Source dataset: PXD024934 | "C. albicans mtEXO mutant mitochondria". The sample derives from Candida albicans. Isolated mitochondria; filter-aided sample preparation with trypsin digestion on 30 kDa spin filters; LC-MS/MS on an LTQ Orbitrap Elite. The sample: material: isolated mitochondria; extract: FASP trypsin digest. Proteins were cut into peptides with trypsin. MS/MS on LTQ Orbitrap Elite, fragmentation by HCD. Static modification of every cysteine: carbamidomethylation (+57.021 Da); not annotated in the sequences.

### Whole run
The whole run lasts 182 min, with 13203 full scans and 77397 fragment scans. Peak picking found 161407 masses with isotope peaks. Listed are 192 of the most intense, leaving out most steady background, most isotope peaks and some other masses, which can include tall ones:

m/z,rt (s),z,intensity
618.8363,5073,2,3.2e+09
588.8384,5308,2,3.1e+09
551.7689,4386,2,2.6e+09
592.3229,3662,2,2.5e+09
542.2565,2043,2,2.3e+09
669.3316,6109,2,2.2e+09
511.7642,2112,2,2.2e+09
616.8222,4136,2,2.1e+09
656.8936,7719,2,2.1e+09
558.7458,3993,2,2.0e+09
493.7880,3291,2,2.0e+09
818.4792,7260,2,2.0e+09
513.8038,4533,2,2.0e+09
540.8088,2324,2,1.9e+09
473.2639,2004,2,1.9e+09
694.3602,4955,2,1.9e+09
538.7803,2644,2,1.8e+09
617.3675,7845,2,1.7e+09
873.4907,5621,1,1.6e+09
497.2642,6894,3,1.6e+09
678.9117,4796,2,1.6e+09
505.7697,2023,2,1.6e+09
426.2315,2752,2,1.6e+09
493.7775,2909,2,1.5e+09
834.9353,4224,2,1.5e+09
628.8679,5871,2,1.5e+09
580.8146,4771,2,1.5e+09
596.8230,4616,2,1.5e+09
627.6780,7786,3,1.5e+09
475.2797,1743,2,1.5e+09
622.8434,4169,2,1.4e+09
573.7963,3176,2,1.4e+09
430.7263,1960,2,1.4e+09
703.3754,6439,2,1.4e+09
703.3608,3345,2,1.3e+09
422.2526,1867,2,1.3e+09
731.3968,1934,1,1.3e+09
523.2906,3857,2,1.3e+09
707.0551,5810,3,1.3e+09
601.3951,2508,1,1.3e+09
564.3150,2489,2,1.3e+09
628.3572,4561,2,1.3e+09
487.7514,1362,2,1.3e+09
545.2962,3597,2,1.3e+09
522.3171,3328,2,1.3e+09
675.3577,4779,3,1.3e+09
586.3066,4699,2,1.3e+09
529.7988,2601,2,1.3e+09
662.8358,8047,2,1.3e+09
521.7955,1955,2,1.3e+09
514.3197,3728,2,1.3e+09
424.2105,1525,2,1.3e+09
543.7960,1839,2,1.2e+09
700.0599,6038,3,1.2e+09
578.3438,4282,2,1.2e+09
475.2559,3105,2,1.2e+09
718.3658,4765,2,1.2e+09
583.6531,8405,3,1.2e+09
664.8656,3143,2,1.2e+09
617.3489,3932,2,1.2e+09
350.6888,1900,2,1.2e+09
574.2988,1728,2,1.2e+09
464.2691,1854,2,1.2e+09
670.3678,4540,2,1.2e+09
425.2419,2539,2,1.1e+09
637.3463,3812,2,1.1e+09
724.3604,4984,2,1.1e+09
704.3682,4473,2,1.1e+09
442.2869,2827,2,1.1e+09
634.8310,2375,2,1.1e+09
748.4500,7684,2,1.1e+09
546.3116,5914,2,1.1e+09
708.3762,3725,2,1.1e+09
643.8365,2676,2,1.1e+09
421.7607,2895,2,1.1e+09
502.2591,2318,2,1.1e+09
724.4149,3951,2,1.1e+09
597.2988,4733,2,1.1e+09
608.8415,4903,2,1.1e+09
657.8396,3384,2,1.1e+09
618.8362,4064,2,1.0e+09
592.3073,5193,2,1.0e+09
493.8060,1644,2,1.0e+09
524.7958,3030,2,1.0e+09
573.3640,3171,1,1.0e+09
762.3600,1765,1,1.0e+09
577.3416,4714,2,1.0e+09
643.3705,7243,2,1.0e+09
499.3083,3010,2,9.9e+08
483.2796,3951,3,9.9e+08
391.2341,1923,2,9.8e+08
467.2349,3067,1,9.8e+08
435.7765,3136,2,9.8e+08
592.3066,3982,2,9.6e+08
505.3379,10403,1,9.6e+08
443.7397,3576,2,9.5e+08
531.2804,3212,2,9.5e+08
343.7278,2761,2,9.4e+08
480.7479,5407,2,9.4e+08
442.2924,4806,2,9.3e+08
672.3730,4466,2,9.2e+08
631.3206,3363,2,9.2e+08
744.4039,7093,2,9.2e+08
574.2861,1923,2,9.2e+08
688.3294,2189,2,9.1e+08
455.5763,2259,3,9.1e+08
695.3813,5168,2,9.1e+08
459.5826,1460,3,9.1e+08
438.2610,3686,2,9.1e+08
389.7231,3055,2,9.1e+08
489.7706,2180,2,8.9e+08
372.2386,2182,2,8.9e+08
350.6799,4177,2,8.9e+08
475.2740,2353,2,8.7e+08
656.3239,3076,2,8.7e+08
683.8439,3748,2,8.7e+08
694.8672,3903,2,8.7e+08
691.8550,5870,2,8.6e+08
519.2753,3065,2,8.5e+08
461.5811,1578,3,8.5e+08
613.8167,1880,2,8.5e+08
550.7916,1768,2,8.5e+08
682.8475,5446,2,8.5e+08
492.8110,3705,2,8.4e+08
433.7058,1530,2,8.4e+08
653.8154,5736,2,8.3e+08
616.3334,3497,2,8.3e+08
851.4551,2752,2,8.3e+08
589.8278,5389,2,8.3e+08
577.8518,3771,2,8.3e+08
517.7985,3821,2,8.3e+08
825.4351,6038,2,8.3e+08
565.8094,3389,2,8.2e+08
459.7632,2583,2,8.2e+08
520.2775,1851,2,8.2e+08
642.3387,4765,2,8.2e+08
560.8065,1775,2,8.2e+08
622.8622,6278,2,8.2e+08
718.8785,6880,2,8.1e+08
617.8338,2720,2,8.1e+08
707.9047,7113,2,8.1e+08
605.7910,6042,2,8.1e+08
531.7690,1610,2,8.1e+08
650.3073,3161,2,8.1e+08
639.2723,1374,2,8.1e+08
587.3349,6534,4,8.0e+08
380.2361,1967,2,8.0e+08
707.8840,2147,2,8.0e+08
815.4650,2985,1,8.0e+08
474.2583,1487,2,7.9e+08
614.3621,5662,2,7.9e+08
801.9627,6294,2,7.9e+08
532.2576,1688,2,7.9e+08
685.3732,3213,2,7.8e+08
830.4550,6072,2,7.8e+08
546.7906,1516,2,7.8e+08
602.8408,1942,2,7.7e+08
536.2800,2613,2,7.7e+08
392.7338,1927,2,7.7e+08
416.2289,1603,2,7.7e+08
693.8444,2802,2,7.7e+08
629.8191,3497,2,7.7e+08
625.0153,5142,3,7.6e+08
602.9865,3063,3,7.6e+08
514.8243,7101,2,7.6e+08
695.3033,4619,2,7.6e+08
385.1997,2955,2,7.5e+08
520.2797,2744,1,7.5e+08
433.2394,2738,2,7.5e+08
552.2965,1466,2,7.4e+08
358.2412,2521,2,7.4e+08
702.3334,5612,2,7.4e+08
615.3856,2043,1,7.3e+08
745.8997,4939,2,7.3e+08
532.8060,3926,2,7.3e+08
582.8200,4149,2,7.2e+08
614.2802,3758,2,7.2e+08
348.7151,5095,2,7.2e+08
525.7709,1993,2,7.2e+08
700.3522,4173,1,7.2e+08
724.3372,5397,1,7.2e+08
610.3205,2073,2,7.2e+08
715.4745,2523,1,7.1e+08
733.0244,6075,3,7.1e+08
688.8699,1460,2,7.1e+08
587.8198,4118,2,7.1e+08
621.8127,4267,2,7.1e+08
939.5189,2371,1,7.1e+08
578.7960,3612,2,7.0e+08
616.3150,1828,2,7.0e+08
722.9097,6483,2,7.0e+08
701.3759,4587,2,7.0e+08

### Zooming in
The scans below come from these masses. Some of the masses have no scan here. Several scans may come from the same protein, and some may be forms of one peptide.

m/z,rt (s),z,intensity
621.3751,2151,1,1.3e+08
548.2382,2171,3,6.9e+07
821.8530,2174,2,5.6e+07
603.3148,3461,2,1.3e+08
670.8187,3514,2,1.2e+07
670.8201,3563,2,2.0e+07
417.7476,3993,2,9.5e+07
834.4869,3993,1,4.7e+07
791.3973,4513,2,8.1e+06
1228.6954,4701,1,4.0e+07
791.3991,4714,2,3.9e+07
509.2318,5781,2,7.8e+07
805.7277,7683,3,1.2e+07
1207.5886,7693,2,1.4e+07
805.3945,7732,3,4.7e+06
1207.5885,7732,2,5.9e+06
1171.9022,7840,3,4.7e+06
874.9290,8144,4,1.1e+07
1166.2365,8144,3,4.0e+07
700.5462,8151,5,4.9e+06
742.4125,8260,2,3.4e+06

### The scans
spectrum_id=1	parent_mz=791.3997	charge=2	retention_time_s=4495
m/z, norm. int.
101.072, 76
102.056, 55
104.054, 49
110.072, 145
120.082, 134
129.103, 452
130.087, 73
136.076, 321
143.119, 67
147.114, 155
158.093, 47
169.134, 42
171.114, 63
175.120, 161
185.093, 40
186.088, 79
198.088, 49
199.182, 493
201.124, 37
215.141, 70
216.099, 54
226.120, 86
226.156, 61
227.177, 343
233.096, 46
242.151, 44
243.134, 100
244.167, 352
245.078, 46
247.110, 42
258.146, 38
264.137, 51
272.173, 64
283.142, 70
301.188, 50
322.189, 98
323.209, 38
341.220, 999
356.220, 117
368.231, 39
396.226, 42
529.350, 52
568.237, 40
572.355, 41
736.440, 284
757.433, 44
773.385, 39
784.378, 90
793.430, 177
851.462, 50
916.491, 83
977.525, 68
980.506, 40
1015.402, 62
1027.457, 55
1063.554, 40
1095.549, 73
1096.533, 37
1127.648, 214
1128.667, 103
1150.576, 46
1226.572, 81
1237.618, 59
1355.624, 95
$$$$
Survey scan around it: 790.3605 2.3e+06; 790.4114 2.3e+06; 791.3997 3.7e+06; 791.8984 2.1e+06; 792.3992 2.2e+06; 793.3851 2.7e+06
Peak labels: 341.22 is y3, 199.18 is a2, 129.10 is y1-H2O, 244.17 is y2, 227.18 is b2, 736.44 is y7, 147.11 is y1, 356.22 is b3, 243.13 is internal-LE, 1355.62 is y12, 226.12 is internal-PQ, 1226.57 is y11, 186.09 is internal-QG, 101.07 is Imm-Q, 130.09 is y1-NH3, 215.14 is internal-LE-CO, 283.14 is internal-PQG, 143.12 is internal-GL-CO, 171.11 is internal-GL, 226.16 is y2-H2O, 102.06 is Imm-E, 851.46 is y8, 104.05 is Imm-M, 158.09 is internal-QG-CO, 245.08 is internal-DE, 396.23 is internal-PQGL, 980.51 is y9, 323.21 is y3-H2O
Interpretation: ILEMDEDPQGLPPK (99%)

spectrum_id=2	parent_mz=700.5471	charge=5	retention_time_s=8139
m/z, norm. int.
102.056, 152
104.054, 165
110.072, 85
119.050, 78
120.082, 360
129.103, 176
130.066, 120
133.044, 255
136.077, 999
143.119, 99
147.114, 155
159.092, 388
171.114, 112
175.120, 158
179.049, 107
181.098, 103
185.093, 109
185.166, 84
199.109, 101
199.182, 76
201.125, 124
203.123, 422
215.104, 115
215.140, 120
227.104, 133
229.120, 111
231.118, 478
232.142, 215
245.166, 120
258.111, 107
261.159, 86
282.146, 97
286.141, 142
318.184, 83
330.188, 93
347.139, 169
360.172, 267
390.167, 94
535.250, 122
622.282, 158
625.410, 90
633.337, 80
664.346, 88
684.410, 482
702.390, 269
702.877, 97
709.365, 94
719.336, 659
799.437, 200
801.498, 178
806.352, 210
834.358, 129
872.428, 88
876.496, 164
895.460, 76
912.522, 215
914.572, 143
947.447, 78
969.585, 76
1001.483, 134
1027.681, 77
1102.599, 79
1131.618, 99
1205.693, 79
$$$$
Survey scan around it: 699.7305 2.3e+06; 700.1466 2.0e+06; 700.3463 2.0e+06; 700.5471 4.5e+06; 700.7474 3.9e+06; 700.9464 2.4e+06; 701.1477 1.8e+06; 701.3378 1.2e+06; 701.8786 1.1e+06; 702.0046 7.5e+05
Peak labels: 136.08 is Imm-Y, 719.34 is y7, 231.12 is b2, 203.12 is a2, 360.17 is y7++, 133.04 is Imm-C(cam), 232.14 is y2, 104.05 is Imm-M, 175.12 is y1, 622.28 is y6, 102.06 is Imm-E, 286.14 is internal-PST, 834.36 is y8, 535.25 is y5, 390.17 is internal-PEY, 330.19 is b3, 110.07 is Imm-H, 947.45 is y9
Interpretation: MVVPSSGVHVVLPEYYCPTTYGLLDPSTSDGR via the M+2 peak (90%)

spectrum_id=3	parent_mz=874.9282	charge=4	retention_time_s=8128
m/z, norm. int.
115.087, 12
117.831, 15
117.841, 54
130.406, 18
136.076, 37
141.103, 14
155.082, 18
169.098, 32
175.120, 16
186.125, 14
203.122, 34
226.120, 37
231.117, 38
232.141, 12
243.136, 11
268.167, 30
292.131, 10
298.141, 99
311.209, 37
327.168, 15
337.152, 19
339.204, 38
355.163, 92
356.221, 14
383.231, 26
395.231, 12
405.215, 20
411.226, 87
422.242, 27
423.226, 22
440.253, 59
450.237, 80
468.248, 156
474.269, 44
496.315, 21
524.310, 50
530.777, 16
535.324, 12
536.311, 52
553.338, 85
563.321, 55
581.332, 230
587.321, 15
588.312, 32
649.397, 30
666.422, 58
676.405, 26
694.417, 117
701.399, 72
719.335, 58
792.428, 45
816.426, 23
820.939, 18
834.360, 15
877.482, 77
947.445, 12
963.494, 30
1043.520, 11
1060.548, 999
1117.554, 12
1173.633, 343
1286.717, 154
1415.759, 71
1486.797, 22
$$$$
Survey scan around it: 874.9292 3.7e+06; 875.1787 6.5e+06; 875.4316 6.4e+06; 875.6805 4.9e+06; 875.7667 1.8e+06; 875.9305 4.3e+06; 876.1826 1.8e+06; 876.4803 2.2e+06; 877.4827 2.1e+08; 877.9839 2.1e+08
Peak labels: 719.34 is y7, 231.12 is b2, 136.08 is Imm-Y, 203.12 is a2, 383.23 is internal-VVPS, 175.12 is y1, 834.36 is y8, 1117.55 is y11, 232.14 is y2, 947.45 is y9
Interpretation: MVVPSSGVHVVLPEYYCPTTYGLLDPSTSDGR (90%)

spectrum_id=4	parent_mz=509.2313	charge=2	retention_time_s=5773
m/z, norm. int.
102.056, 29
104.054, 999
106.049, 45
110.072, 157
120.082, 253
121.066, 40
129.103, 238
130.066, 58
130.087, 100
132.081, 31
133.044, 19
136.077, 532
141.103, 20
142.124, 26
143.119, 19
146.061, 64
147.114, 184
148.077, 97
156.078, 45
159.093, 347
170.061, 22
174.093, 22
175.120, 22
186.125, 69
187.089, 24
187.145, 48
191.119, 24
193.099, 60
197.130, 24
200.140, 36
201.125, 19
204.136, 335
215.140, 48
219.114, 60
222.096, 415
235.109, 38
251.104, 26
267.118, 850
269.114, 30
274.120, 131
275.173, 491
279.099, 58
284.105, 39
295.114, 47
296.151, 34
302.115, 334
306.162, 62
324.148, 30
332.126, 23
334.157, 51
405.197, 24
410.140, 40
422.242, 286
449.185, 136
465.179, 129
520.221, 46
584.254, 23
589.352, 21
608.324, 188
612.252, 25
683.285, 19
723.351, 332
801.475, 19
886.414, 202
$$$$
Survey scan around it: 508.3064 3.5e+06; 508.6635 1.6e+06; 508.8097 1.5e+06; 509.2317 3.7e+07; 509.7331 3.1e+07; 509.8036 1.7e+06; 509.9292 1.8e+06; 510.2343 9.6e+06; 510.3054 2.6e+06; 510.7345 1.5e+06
Peak labels: 104.05 is Imm-M, 267.12 is a2, 136.08 is Imm-Y, 275.17 is y3, 159.09 is Imm-W, 204.14 is y2, 302.12 is internal-DW, 723.35 is y6, 422.24 is y4, 120.08 is Imm-F, 129.10 is y1-H2O, 886.41 is y7, 608.32 is y5, 147.11 is y1, 449.19 is internal-DWF, 274.12 is internal-DW-CO, 465.18 is internal-YDW, 130.09 is y1-NH3, 186.13 is y2-H2O, 306.16 is internal-WF-CO, 219.11 is internal-FA, 279.10 is internal-YD, 334.16 is internal-WF, 295.11 is b2, 520.22 is internal-DWFA, 410.14 is b3, 296.15 is y5-NH3++, 251.10 is internal-YD-CO, 612.25 is internal-YDWF, 405.20 is internal-WFA, 191.12 is internal-FA-CO
Interpretation: MYDWFAGK (99%)

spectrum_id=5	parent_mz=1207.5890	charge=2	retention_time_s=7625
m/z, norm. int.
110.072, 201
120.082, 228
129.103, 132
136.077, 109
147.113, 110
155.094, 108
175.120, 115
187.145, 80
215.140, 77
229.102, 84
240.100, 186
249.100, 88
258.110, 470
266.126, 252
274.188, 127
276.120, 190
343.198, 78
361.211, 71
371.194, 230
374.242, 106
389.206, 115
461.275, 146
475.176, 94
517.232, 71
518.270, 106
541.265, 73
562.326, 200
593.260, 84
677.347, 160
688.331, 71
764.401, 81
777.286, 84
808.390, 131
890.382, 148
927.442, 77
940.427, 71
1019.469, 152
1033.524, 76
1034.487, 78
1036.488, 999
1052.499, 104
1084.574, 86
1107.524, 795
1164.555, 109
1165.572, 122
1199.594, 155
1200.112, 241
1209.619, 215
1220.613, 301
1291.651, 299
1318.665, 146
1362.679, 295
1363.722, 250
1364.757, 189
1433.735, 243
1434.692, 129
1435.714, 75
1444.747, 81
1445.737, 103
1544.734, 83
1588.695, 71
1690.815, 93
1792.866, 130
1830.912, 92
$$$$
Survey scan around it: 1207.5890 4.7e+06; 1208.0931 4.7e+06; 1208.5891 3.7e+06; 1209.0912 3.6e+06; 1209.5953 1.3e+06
Peak labels: 1036.49 is y9, 1107.52 is y10, 258.11 is b3-H2O, 1220.61 is y11, 1291.65 is y12, 1362.68 is y13, 1433.74 is y14, 371.19 is b4-H2O, 120.08 is Imm-F, 562.33 is y5, 276.12 is b3, 677.35 is y6, 1019.47 is y9-NH3, 461.28 is y4, 129.10 is y1-H2O, 808.39 is y7, 389.21 is b4, 147.11 is y1, 518.27 is b5-H2O, 374.24 is y3, 1052.50 is b10, 1690.82 is y16, 229.10 is internal-PM, 1544.73 is y15-NH3, 187.15 is internal-TI-CO, 1034.49 is b10-H2O, 215.14 is internal-TI, 361.21 is a4
Interpretation: SSTIFSTEQAAAIAPMMDTSNLK (99%)

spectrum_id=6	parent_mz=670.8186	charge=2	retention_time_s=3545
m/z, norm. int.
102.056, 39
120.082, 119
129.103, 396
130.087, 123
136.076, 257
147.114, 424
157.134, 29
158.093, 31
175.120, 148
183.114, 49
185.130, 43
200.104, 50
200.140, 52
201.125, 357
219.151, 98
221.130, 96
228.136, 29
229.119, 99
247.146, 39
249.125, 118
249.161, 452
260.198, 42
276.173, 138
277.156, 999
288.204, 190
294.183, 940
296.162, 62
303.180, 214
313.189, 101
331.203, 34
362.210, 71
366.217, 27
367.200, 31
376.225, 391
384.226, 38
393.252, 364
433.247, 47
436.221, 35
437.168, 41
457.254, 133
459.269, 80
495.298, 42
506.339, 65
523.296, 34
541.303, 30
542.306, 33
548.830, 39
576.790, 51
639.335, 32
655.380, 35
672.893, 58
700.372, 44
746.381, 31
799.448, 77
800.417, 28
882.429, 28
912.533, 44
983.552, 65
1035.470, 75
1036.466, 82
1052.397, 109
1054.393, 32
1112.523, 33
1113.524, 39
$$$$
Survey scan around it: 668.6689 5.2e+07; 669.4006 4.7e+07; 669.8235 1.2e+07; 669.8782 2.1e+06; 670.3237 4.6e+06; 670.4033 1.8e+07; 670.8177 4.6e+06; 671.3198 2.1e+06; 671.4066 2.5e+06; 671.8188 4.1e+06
Peak labels: 147.11 is y1, 129.10 is y1-H2O, 201.13 is a2, 136.08 is Imm-Y, 130.09 is y1-NH3, 229.12 is b2, 260.20 is y2, 1113.52 is y9 M+1, 102.06 is Imm-E, 1112.52 is y9, 639.34 is y5, 882.43 is y7
Interpretation: DLETNESYEIK (95%)

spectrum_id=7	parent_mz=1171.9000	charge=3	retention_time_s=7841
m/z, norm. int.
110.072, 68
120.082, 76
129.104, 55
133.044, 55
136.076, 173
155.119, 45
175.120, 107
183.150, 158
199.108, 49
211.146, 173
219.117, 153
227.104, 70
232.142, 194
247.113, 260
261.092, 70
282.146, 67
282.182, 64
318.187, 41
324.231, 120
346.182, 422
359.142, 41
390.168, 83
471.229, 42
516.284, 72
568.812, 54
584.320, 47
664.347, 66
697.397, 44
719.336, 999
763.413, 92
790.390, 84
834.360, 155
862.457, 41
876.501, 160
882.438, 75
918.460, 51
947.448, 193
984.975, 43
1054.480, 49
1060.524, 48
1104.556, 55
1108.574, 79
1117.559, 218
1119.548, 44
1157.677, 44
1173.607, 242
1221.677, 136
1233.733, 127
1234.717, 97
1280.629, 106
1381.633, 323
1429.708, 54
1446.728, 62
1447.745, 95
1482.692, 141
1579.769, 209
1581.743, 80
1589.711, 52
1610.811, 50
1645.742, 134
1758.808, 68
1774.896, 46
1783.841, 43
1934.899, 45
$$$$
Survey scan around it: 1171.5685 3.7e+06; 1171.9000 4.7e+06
Peak labels: 719.34 is y7, 346.18 is b3, 247.11 is b2, 1117.56 is y11, 1579.77 is y15, 232.14 is y2, 947.45 is y9, 211.15 is internal-LP, 136.08 is Imm-Y, 183.15 is internal-LP-CO, 834.36 is y8, 219.12 is a2, 1482.69 is y14, 1221.68 is b12, 175.12 is y1, 1280.63 is y12, 1447.75 is b14, 790.39 is y15++, 390.17 is internal-PEY, 1108.57 is b11, 227.10 is internal-PE, 110.07 is Imm-H, 282.18 is b3-CH4SO, 133.04 is Imm-C(cam), 1610.81 is b15, 199.11 is internal-PT, 1060.52 is y10, 1157.68 is b12-CH4SO, 359.14 is internal-CPT, 318.19 is a3
Interpretation: M[+15.9949]VVPSSGVHVVLPEYYCPTTYGLLDPSTSDGR via the M+1 peak (99%)

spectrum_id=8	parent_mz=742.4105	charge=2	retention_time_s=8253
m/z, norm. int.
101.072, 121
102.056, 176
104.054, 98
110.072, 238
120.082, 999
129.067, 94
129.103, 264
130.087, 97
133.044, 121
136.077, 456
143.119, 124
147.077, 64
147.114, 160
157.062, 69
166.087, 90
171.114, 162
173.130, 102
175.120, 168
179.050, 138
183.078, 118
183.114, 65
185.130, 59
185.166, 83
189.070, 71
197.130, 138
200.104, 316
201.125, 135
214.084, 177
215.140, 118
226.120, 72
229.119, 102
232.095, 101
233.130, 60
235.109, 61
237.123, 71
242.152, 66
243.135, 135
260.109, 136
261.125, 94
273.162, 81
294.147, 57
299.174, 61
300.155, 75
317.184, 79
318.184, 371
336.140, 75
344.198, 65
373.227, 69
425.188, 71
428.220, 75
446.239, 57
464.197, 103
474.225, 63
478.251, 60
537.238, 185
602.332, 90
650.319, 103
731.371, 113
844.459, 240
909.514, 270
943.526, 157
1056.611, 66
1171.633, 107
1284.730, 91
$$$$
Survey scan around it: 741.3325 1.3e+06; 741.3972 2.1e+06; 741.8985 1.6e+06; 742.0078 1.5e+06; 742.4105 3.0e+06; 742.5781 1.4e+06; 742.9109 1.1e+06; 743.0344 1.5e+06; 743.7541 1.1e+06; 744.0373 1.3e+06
Peak labels: 200.10 is b2, 844.46 is y7, 102.06 is Imm-E, 175.12 is y1, 943.53 is y8, 101.07 is Imm-Q, 183.08 is b2-NH3, 731.37 is y6, 1171.63 is y10, 1284.73 is y11, 602.33 is y5, 428.22 is b4, 1056.61 is y9
Interpretation: AQLDLVIEALNER (99%)

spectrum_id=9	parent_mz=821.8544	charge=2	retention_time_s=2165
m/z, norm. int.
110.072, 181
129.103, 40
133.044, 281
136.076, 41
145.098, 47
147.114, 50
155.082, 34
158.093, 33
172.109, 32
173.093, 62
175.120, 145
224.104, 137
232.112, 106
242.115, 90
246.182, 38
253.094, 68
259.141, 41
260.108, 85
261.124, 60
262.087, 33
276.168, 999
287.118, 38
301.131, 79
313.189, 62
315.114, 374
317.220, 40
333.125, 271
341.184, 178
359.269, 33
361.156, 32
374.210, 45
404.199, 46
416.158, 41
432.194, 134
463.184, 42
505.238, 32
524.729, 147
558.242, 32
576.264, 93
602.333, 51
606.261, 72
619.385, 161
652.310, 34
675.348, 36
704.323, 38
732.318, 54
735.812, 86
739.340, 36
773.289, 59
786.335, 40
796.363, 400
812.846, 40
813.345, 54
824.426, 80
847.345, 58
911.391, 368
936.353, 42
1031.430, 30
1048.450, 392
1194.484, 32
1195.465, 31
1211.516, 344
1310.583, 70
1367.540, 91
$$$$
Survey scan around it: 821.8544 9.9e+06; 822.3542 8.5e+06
Peak labels: 276.17 is y2, 796.36 is y7, 1048.45 is y9, 315.11 is b3-H2O, 911.39 is y8, 1211.52 is y10, 133.04 is Imm-C(cam), 333.13 is b3, 110.07 is Imm-H, 524.73 is y9++, 175.12 is y1, 432.19 is b4, 232.11 is internal-CV-CO, 1367.54 is b12, 735.81 is y12++, 260.11 is internal-CV, 301.13 is internal-YH, 606.26 is y10++, 1310.58 is y11, 253.09 is internal-HD, 173.09 is b2, 847.35 is b7, 732.32 is b6, 813.35 is precursor-NH3++, 145.10 is a2, 404.20 is a4, 416.16 is internal-YHD, 259.14 is y2-NH3, 136.08 is Imm-Y, 812.85 is precursor-H2O++, 786.34 is y13++, 704.32 is a6, 739.34 is y6, 652.31 is y5, 155.08 is b2-H2O, 262.09 is internal-TC, 158.09 is y1-NH3, 1194.48 is y10-NH3, 361.16 is internal-TCV, 505.24 is y4, 1031.43 is y9-NH3
Interpretation: ATCVYHDGSFNDTR (99%)

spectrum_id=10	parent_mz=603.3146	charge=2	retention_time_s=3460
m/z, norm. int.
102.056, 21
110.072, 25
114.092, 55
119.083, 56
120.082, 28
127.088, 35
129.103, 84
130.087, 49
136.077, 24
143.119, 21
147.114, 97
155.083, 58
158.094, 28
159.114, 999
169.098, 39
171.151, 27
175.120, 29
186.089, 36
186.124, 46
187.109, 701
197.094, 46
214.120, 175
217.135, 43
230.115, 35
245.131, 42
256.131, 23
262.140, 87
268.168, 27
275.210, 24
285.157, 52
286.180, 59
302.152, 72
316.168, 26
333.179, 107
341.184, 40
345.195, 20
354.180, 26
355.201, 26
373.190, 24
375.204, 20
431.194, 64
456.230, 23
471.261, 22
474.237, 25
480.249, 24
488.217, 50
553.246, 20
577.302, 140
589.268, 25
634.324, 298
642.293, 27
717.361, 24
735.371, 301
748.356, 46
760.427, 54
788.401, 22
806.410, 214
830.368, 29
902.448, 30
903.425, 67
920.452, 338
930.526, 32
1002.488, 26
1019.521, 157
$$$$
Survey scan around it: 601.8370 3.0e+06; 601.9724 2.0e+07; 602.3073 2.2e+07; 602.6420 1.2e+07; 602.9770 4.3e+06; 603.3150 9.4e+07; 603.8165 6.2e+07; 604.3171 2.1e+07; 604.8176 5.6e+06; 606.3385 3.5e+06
Peak labels: 159.11 is a2, 187.11 is b2, 920.45 is y9, 735.37 is y7, 634.32 is y6, 806.41 is y8, 214.12 is internal-VN, 1019.52 is y10, 577.30 is y5, 333.18 is y3, 147.11 is y1, 262.14 is y2, 129.10 is y1-H2O, 302.15 is internal-GPF, 903.43 is y9-NH3, 431.19 is internal-PFAD, 286.18 is b3, 155.08 is internal-GP, 285.16 is internal-VNA, 130.09 is y1-NH3, 186.12 is internal-VN-CO, 217.14 is internal-PF-CO, 245.13 is internal-PF, 169.10 is b2-H2O, 186.09 is internal-NA, 230.12 is internal-ATG, 127.09 is internal-GP-CO, 902.45 is y9-H2O, 158.09 is internal-NA-CO, 120.08 is Imm-F, 268.17 is b3-H2O, 316.17 is internal-PFA, 1002.49 is y10-NH3, 480.25 is y4, 373.19 is internal-GPFA, 717.36 is y7-H2O, 256.13 is internal-TGP, 788.40 is y8-H2O, 471.26 is b5
Interpretation: SVVNATGPFADK (99%)

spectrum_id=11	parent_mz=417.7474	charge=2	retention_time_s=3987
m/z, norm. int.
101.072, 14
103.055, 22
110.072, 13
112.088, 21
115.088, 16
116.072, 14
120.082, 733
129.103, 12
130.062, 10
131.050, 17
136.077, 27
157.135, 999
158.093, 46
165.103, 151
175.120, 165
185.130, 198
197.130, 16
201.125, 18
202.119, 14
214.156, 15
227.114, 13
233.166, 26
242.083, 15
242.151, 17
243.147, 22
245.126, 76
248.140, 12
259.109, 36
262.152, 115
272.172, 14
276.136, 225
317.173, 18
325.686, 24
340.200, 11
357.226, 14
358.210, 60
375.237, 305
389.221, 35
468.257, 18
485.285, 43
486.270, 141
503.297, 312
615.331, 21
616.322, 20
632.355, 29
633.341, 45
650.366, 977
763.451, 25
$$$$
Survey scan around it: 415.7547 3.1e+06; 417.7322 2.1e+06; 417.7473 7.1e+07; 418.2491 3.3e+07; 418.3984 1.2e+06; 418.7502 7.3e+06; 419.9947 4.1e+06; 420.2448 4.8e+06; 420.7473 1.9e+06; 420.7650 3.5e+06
Peak labels: 157.14 is a2, 650.37 is y5, 120.08 is Imm-F, 503.30 is y4, 375.24 is y3, 276.14 is internal-FQ, 185.13 is b2, 175.12 is y1, 486.27 is y4-NH3, 262.15 is y2, 245.13 is y2-NH3, 358.21 is y3-NH3, 158.09 is y1-NH3, 633.34 is y5-NH3, 485.29 is y4-H2O, 389.22 is internal-IFQ, 632.36 is y5-H2O, 763.45 is y6, 325.69 is y5++, 243.15 is y4-H2O++, 112.09 is Imm-R-NH3, 317.17 is y5-NH3++, 201.13 is internal-LS, 242.15 is internal-QL, 214.16 is internal-QL-CO, 101.07 is Imm-Q, 357.23 is y3-H2O, 248.14 is internal-FQ-CO
Interpretation: AIFQLSR (99%)

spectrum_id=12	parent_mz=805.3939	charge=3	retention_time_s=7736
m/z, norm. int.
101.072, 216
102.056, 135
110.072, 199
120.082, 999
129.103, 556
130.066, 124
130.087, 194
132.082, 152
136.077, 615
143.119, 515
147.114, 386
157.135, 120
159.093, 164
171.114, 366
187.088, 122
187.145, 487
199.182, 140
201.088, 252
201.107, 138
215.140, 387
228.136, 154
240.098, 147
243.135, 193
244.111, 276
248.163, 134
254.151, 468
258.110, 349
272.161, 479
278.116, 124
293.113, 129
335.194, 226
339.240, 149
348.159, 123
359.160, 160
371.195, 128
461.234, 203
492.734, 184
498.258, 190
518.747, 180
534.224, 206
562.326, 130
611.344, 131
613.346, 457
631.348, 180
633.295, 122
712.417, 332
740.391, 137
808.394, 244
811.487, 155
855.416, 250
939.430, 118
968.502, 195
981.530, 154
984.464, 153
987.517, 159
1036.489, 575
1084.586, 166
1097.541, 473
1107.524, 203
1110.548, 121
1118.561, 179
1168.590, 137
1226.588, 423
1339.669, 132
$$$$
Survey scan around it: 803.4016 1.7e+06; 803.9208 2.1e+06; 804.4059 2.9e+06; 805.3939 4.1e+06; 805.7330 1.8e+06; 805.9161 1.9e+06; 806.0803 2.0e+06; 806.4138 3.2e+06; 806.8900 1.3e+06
The same neutral mass as scan 5, at another charge, but 2 min later. Shared peaks include that scan's y1, y5, y7, y9 and y10.
Peak labels: 120.08 is Imm-F, 1036.49 is y9, 129.10 is y1-H2O, 147.11 is y1, 258.11 is b3-H2O, 808.39 is y7, 101.07 is Imm-Q, 1107.52 is y10, 130.09 is y1-NH3, 518.75 is y9++, 359.16 is internal-TEQ, 102.06 is Imm-E, 562.33 is y5, 371.20 is b4-H2O, 939.43 is y8
Interpretation: SSTIFSTEQAAAIAPMMDTSNLK (90%)
Likely also present: GLTLEEIDELYSTK (2+), giving 171.11 is b2, 248.16 is y2, 272.16 is b3, 335.19 is y3, 498.26 is y4, 611.34 is y5, 740.39 is y6, 855.42 is y7, 968.50 is y8, 1097.54 is y9, 1226.59 is y10, 1339.67 is y11

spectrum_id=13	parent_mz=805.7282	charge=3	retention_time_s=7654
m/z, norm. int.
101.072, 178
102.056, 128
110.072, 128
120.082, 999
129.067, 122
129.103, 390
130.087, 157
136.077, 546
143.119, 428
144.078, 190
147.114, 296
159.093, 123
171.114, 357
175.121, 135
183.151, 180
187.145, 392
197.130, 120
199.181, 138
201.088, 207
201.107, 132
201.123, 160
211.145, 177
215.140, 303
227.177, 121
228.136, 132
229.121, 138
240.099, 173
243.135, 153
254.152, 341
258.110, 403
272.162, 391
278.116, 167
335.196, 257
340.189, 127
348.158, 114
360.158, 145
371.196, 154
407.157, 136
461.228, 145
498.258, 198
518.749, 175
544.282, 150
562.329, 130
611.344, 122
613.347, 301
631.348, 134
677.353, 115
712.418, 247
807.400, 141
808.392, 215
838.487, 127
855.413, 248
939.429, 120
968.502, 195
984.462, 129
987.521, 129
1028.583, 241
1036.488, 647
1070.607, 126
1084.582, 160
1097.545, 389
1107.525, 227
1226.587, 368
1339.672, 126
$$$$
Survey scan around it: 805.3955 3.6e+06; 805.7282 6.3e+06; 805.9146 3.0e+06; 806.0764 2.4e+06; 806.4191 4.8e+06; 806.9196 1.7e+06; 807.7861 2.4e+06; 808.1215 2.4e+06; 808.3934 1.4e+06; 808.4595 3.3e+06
Peak labels: 120.08 is Imm-F, 1036.49 is y9, 258.11 is b3-H2O, 129.10 is y1-H2O, 147.11 is y1, 1107.53 is y10, 808.39 is y7, 101.07 is Imm-Q, 518.75 is y9++, 130.09 is y1-NH3, 371.20 is b4-H2O, 562.33 is y5, 102.06 is Imm-E, 939.43 is y8, 677.35 is y6
Interpretation: SSTIFSTEQAAAIAPMMDTSNLK via the M+1 peak (90%)

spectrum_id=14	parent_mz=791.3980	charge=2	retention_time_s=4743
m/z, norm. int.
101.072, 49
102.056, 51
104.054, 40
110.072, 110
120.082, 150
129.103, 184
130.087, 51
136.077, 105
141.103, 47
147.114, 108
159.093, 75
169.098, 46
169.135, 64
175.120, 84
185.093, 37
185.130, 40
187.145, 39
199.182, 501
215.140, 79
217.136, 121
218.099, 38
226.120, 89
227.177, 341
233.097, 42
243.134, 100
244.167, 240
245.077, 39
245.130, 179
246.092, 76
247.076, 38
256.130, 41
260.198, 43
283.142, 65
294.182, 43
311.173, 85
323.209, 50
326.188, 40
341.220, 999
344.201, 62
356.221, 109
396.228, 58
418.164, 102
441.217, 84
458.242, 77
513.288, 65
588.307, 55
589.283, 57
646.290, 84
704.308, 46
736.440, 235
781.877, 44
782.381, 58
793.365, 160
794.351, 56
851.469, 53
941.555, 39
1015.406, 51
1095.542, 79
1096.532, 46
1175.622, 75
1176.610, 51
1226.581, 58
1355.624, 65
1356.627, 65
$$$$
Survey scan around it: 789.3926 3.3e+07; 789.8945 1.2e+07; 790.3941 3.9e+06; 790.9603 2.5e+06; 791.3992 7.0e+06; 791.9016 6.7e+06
Same precursor as scan 1, but 4 min later. Shared peaks include that scan's b3, y1, y2, y3, y7, y8, y11 and y12.
Peak labels: 341.22 is y3, 199.18 is a2, 227.18 is b2, 244.17 is y2, 736.44 is y7, 129.10 is y1-H2O, 356.22 is b3, 147.11 is y1, 243.13 is internal-LE, 226.12 is internal-PQ, 1095.54 is y10, 215.14 is internal-LE-CO, 283.14 is internal-PQG, 1356.63 is y12 M+1, 1355.62 is y12, 1226.58 is y11, 396.23 is internal-PQGL, 851.47 is y8, 102.06 is Imm-E, 130.09 is y1-NH3, 323.21 is y3-H2O, 101.07 is Imm-Q, 104.05 is Imm-M, 245.08 is internal-DE, 247.08 is internal-MD
Interpretation: ILEMDEDPQGLPPK (99%)

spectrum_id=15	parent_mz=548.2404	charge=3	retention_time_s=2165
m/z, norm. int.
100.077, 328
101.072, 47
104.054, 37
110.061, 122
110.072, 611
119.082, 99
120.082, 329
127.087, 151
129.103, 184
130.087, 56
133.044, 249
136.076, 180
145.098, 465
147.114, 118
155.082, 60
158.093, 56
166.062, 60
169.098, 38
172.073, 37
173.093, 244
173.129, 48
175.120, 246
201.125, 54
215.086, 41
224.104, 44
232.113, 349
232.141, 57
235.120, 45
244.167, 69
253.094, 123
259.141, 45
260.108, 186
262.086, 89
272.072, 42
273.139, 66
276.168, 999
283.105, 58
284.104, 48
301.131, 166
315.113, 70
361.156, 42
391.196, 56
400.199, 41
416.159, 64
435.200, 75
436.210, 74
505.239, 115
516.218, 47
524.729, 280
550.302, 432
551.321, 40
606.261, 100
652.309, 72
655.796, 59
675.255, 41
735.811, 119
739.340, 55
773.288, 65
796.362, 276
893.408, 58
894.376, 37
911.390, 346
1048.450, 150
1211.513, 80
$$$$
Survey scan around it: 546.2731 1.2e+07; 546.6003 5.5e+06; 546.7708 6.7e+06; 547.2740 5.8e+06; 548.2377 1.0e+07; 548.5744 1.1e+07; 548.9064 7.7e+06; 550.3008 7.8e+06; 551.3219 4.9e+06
Same neutral mass as scan 9, at another charge and at about the same time. Recurring here: that scan's y6, y7, y8, y9, y9++, y10, y10++ and y12++.
Peak labels: 276.17 is y2, 110.07 is Imm-H, 145.10 is a2, 232.11 is internal-CV-CO, 911.39 is y8, 120.08 is Imm-F, 524.73 is y9++, 796.36 is y7, 133.04 is Imm-C(cam), 175.12 is y1, 173.09 is b2, 260.11 is internal-CV, 136.08 is Imm-Y, 301.13 is internal-YH, 1048.45 is y9, 253.09 is internal-HD, 735.81 is y12++, 505.24 is y4, 606.26 is y10++, 262.09 is internal-TC, 1211.51 is y10, 652.31 is y5, 315.11 is b3-H2O, 416.16 is internal-YHD, 155.08 is b2-H2O, 655.80 is y11++, 158.09 is y1-NH3, 391.20 is y3, 739.34 is y6, 516.22 is y9-NH3++, 259.14 is y2-NH3, 361.16 is internal-TCV, 400.20 is internal-VYH
Interpretation: ATCVYHDGSFNDTR (99%)

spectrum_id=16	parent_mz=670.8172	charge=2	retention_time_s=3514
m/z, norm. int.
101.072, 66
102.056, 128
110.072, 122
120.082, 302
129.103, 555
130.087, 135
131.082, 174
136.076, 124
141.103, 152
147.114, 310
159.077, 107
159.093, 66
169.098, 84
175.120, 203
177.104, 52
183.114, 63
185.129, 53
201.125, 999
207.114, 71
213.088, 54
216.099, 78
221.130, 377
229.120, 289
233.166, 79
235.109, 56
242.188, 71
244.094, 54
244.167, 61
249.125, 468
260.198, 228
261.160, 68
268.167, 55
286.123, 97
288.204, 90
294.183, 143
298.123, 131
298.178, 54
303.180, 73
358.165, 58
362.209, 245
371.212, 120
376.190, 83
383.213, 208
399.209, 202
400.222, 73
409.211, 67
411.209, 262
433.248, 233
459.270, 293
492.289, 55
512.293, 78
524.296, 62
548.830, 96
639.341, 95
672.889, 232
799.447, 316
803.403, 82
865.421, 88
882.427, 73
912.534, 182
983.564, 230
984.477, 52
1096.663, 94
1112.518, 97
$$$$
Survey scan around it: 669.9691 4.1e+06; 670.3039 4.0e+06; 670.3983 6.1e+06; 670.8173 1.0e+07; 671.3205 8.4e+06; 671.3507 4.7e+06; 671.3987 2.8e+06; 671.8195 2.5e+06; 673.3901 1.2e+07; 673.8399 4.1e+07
The same precursor as scan 6. The peaks in common include scan 6's b2, y1, y2, y5, y7 and y9.
Peak labels: 201.13 is a2, 129.10 is y1-H2O, 147.11 is y1, 229.12 is b2, 260.20 is y2, 130.09 is y1-NH3, 102.06 is Imm-E, 136.08 is Imm-Y, 1112.52 is y9, 639.34 is y5, 882.43 is y7, 242.19 is y2-H2O, 358.17 is b3
Interpretation: DLETNESYEIK (99%)

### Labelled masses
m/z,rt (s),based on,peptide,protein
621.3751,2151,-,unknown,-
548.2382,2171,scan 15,ATCVYHDGSFNDTR,GUT2
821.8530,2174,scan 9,ATCVYHDGSFNDTR,GUT2
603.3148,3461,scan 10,SVVNATGPFADK,GUT2
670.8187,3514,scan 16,DLETNESYEIK,GUT2
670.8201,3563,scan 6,DLETNESYEIK,GUT2
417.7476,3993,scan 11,AIFQLSR,GUT2
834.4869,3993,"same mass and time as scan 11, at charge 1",AIFQLSR,GUT2
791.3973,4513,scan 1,ILEMDEDPQGLPPK,GUT2
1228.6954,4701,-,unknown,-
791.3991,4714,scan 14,ILEMDEDPQGLPPK,GUT2
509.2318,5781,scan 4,MYDWFAGK,GUT2
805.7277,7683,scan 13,SSTIFSTEQAAAIAPMMDTSNLK via the M+1 peak,GUT2
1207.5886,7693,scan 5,SSTIFSTEQAAAIAPMMDTSNLK,GUT2
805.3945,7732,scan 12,SSTIFSTEQAAAIAPMMDTSNLK,GUT2
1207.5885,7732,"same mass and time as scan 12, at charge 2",SSTIFSTEQAAAIAPMMDTSNLK,GUT2
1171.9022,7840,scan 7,M[+15.9949]VVPSSGVHVVLPEYYCPTTYGLLDPSTSDGR via the M+1 peak,GUT2
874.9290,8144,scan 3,MVVPSSGVHVVLPEYYCPTTYGLLDPSTSDGR,GUT2
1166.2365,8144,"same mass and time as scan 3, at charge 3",MVVPSSGVHVVLPEYYCPTTYGLLDPSTSDGR,GUT2
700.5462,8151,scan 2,MVVPSSGVHVVLPEYYCPTTYGLLDPSTSDGR via the M+2 peak,GUT2
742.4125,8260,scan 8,AQLDLVIEALNER,GUT2

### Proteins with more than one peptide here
- Scans 1, 2, 3, 4, 5, 6, 7, 8, 9, 10, 11, 12, 13, 14, 15 and 16: 9 peptides of Glycerol-3-phosphate dehydrogenase (GUT2, A0A1D8PMP1). These scans cover residues 123-142, 177-184, 189-225, 265-275, 278-303 and 310-341 of its 650 residues.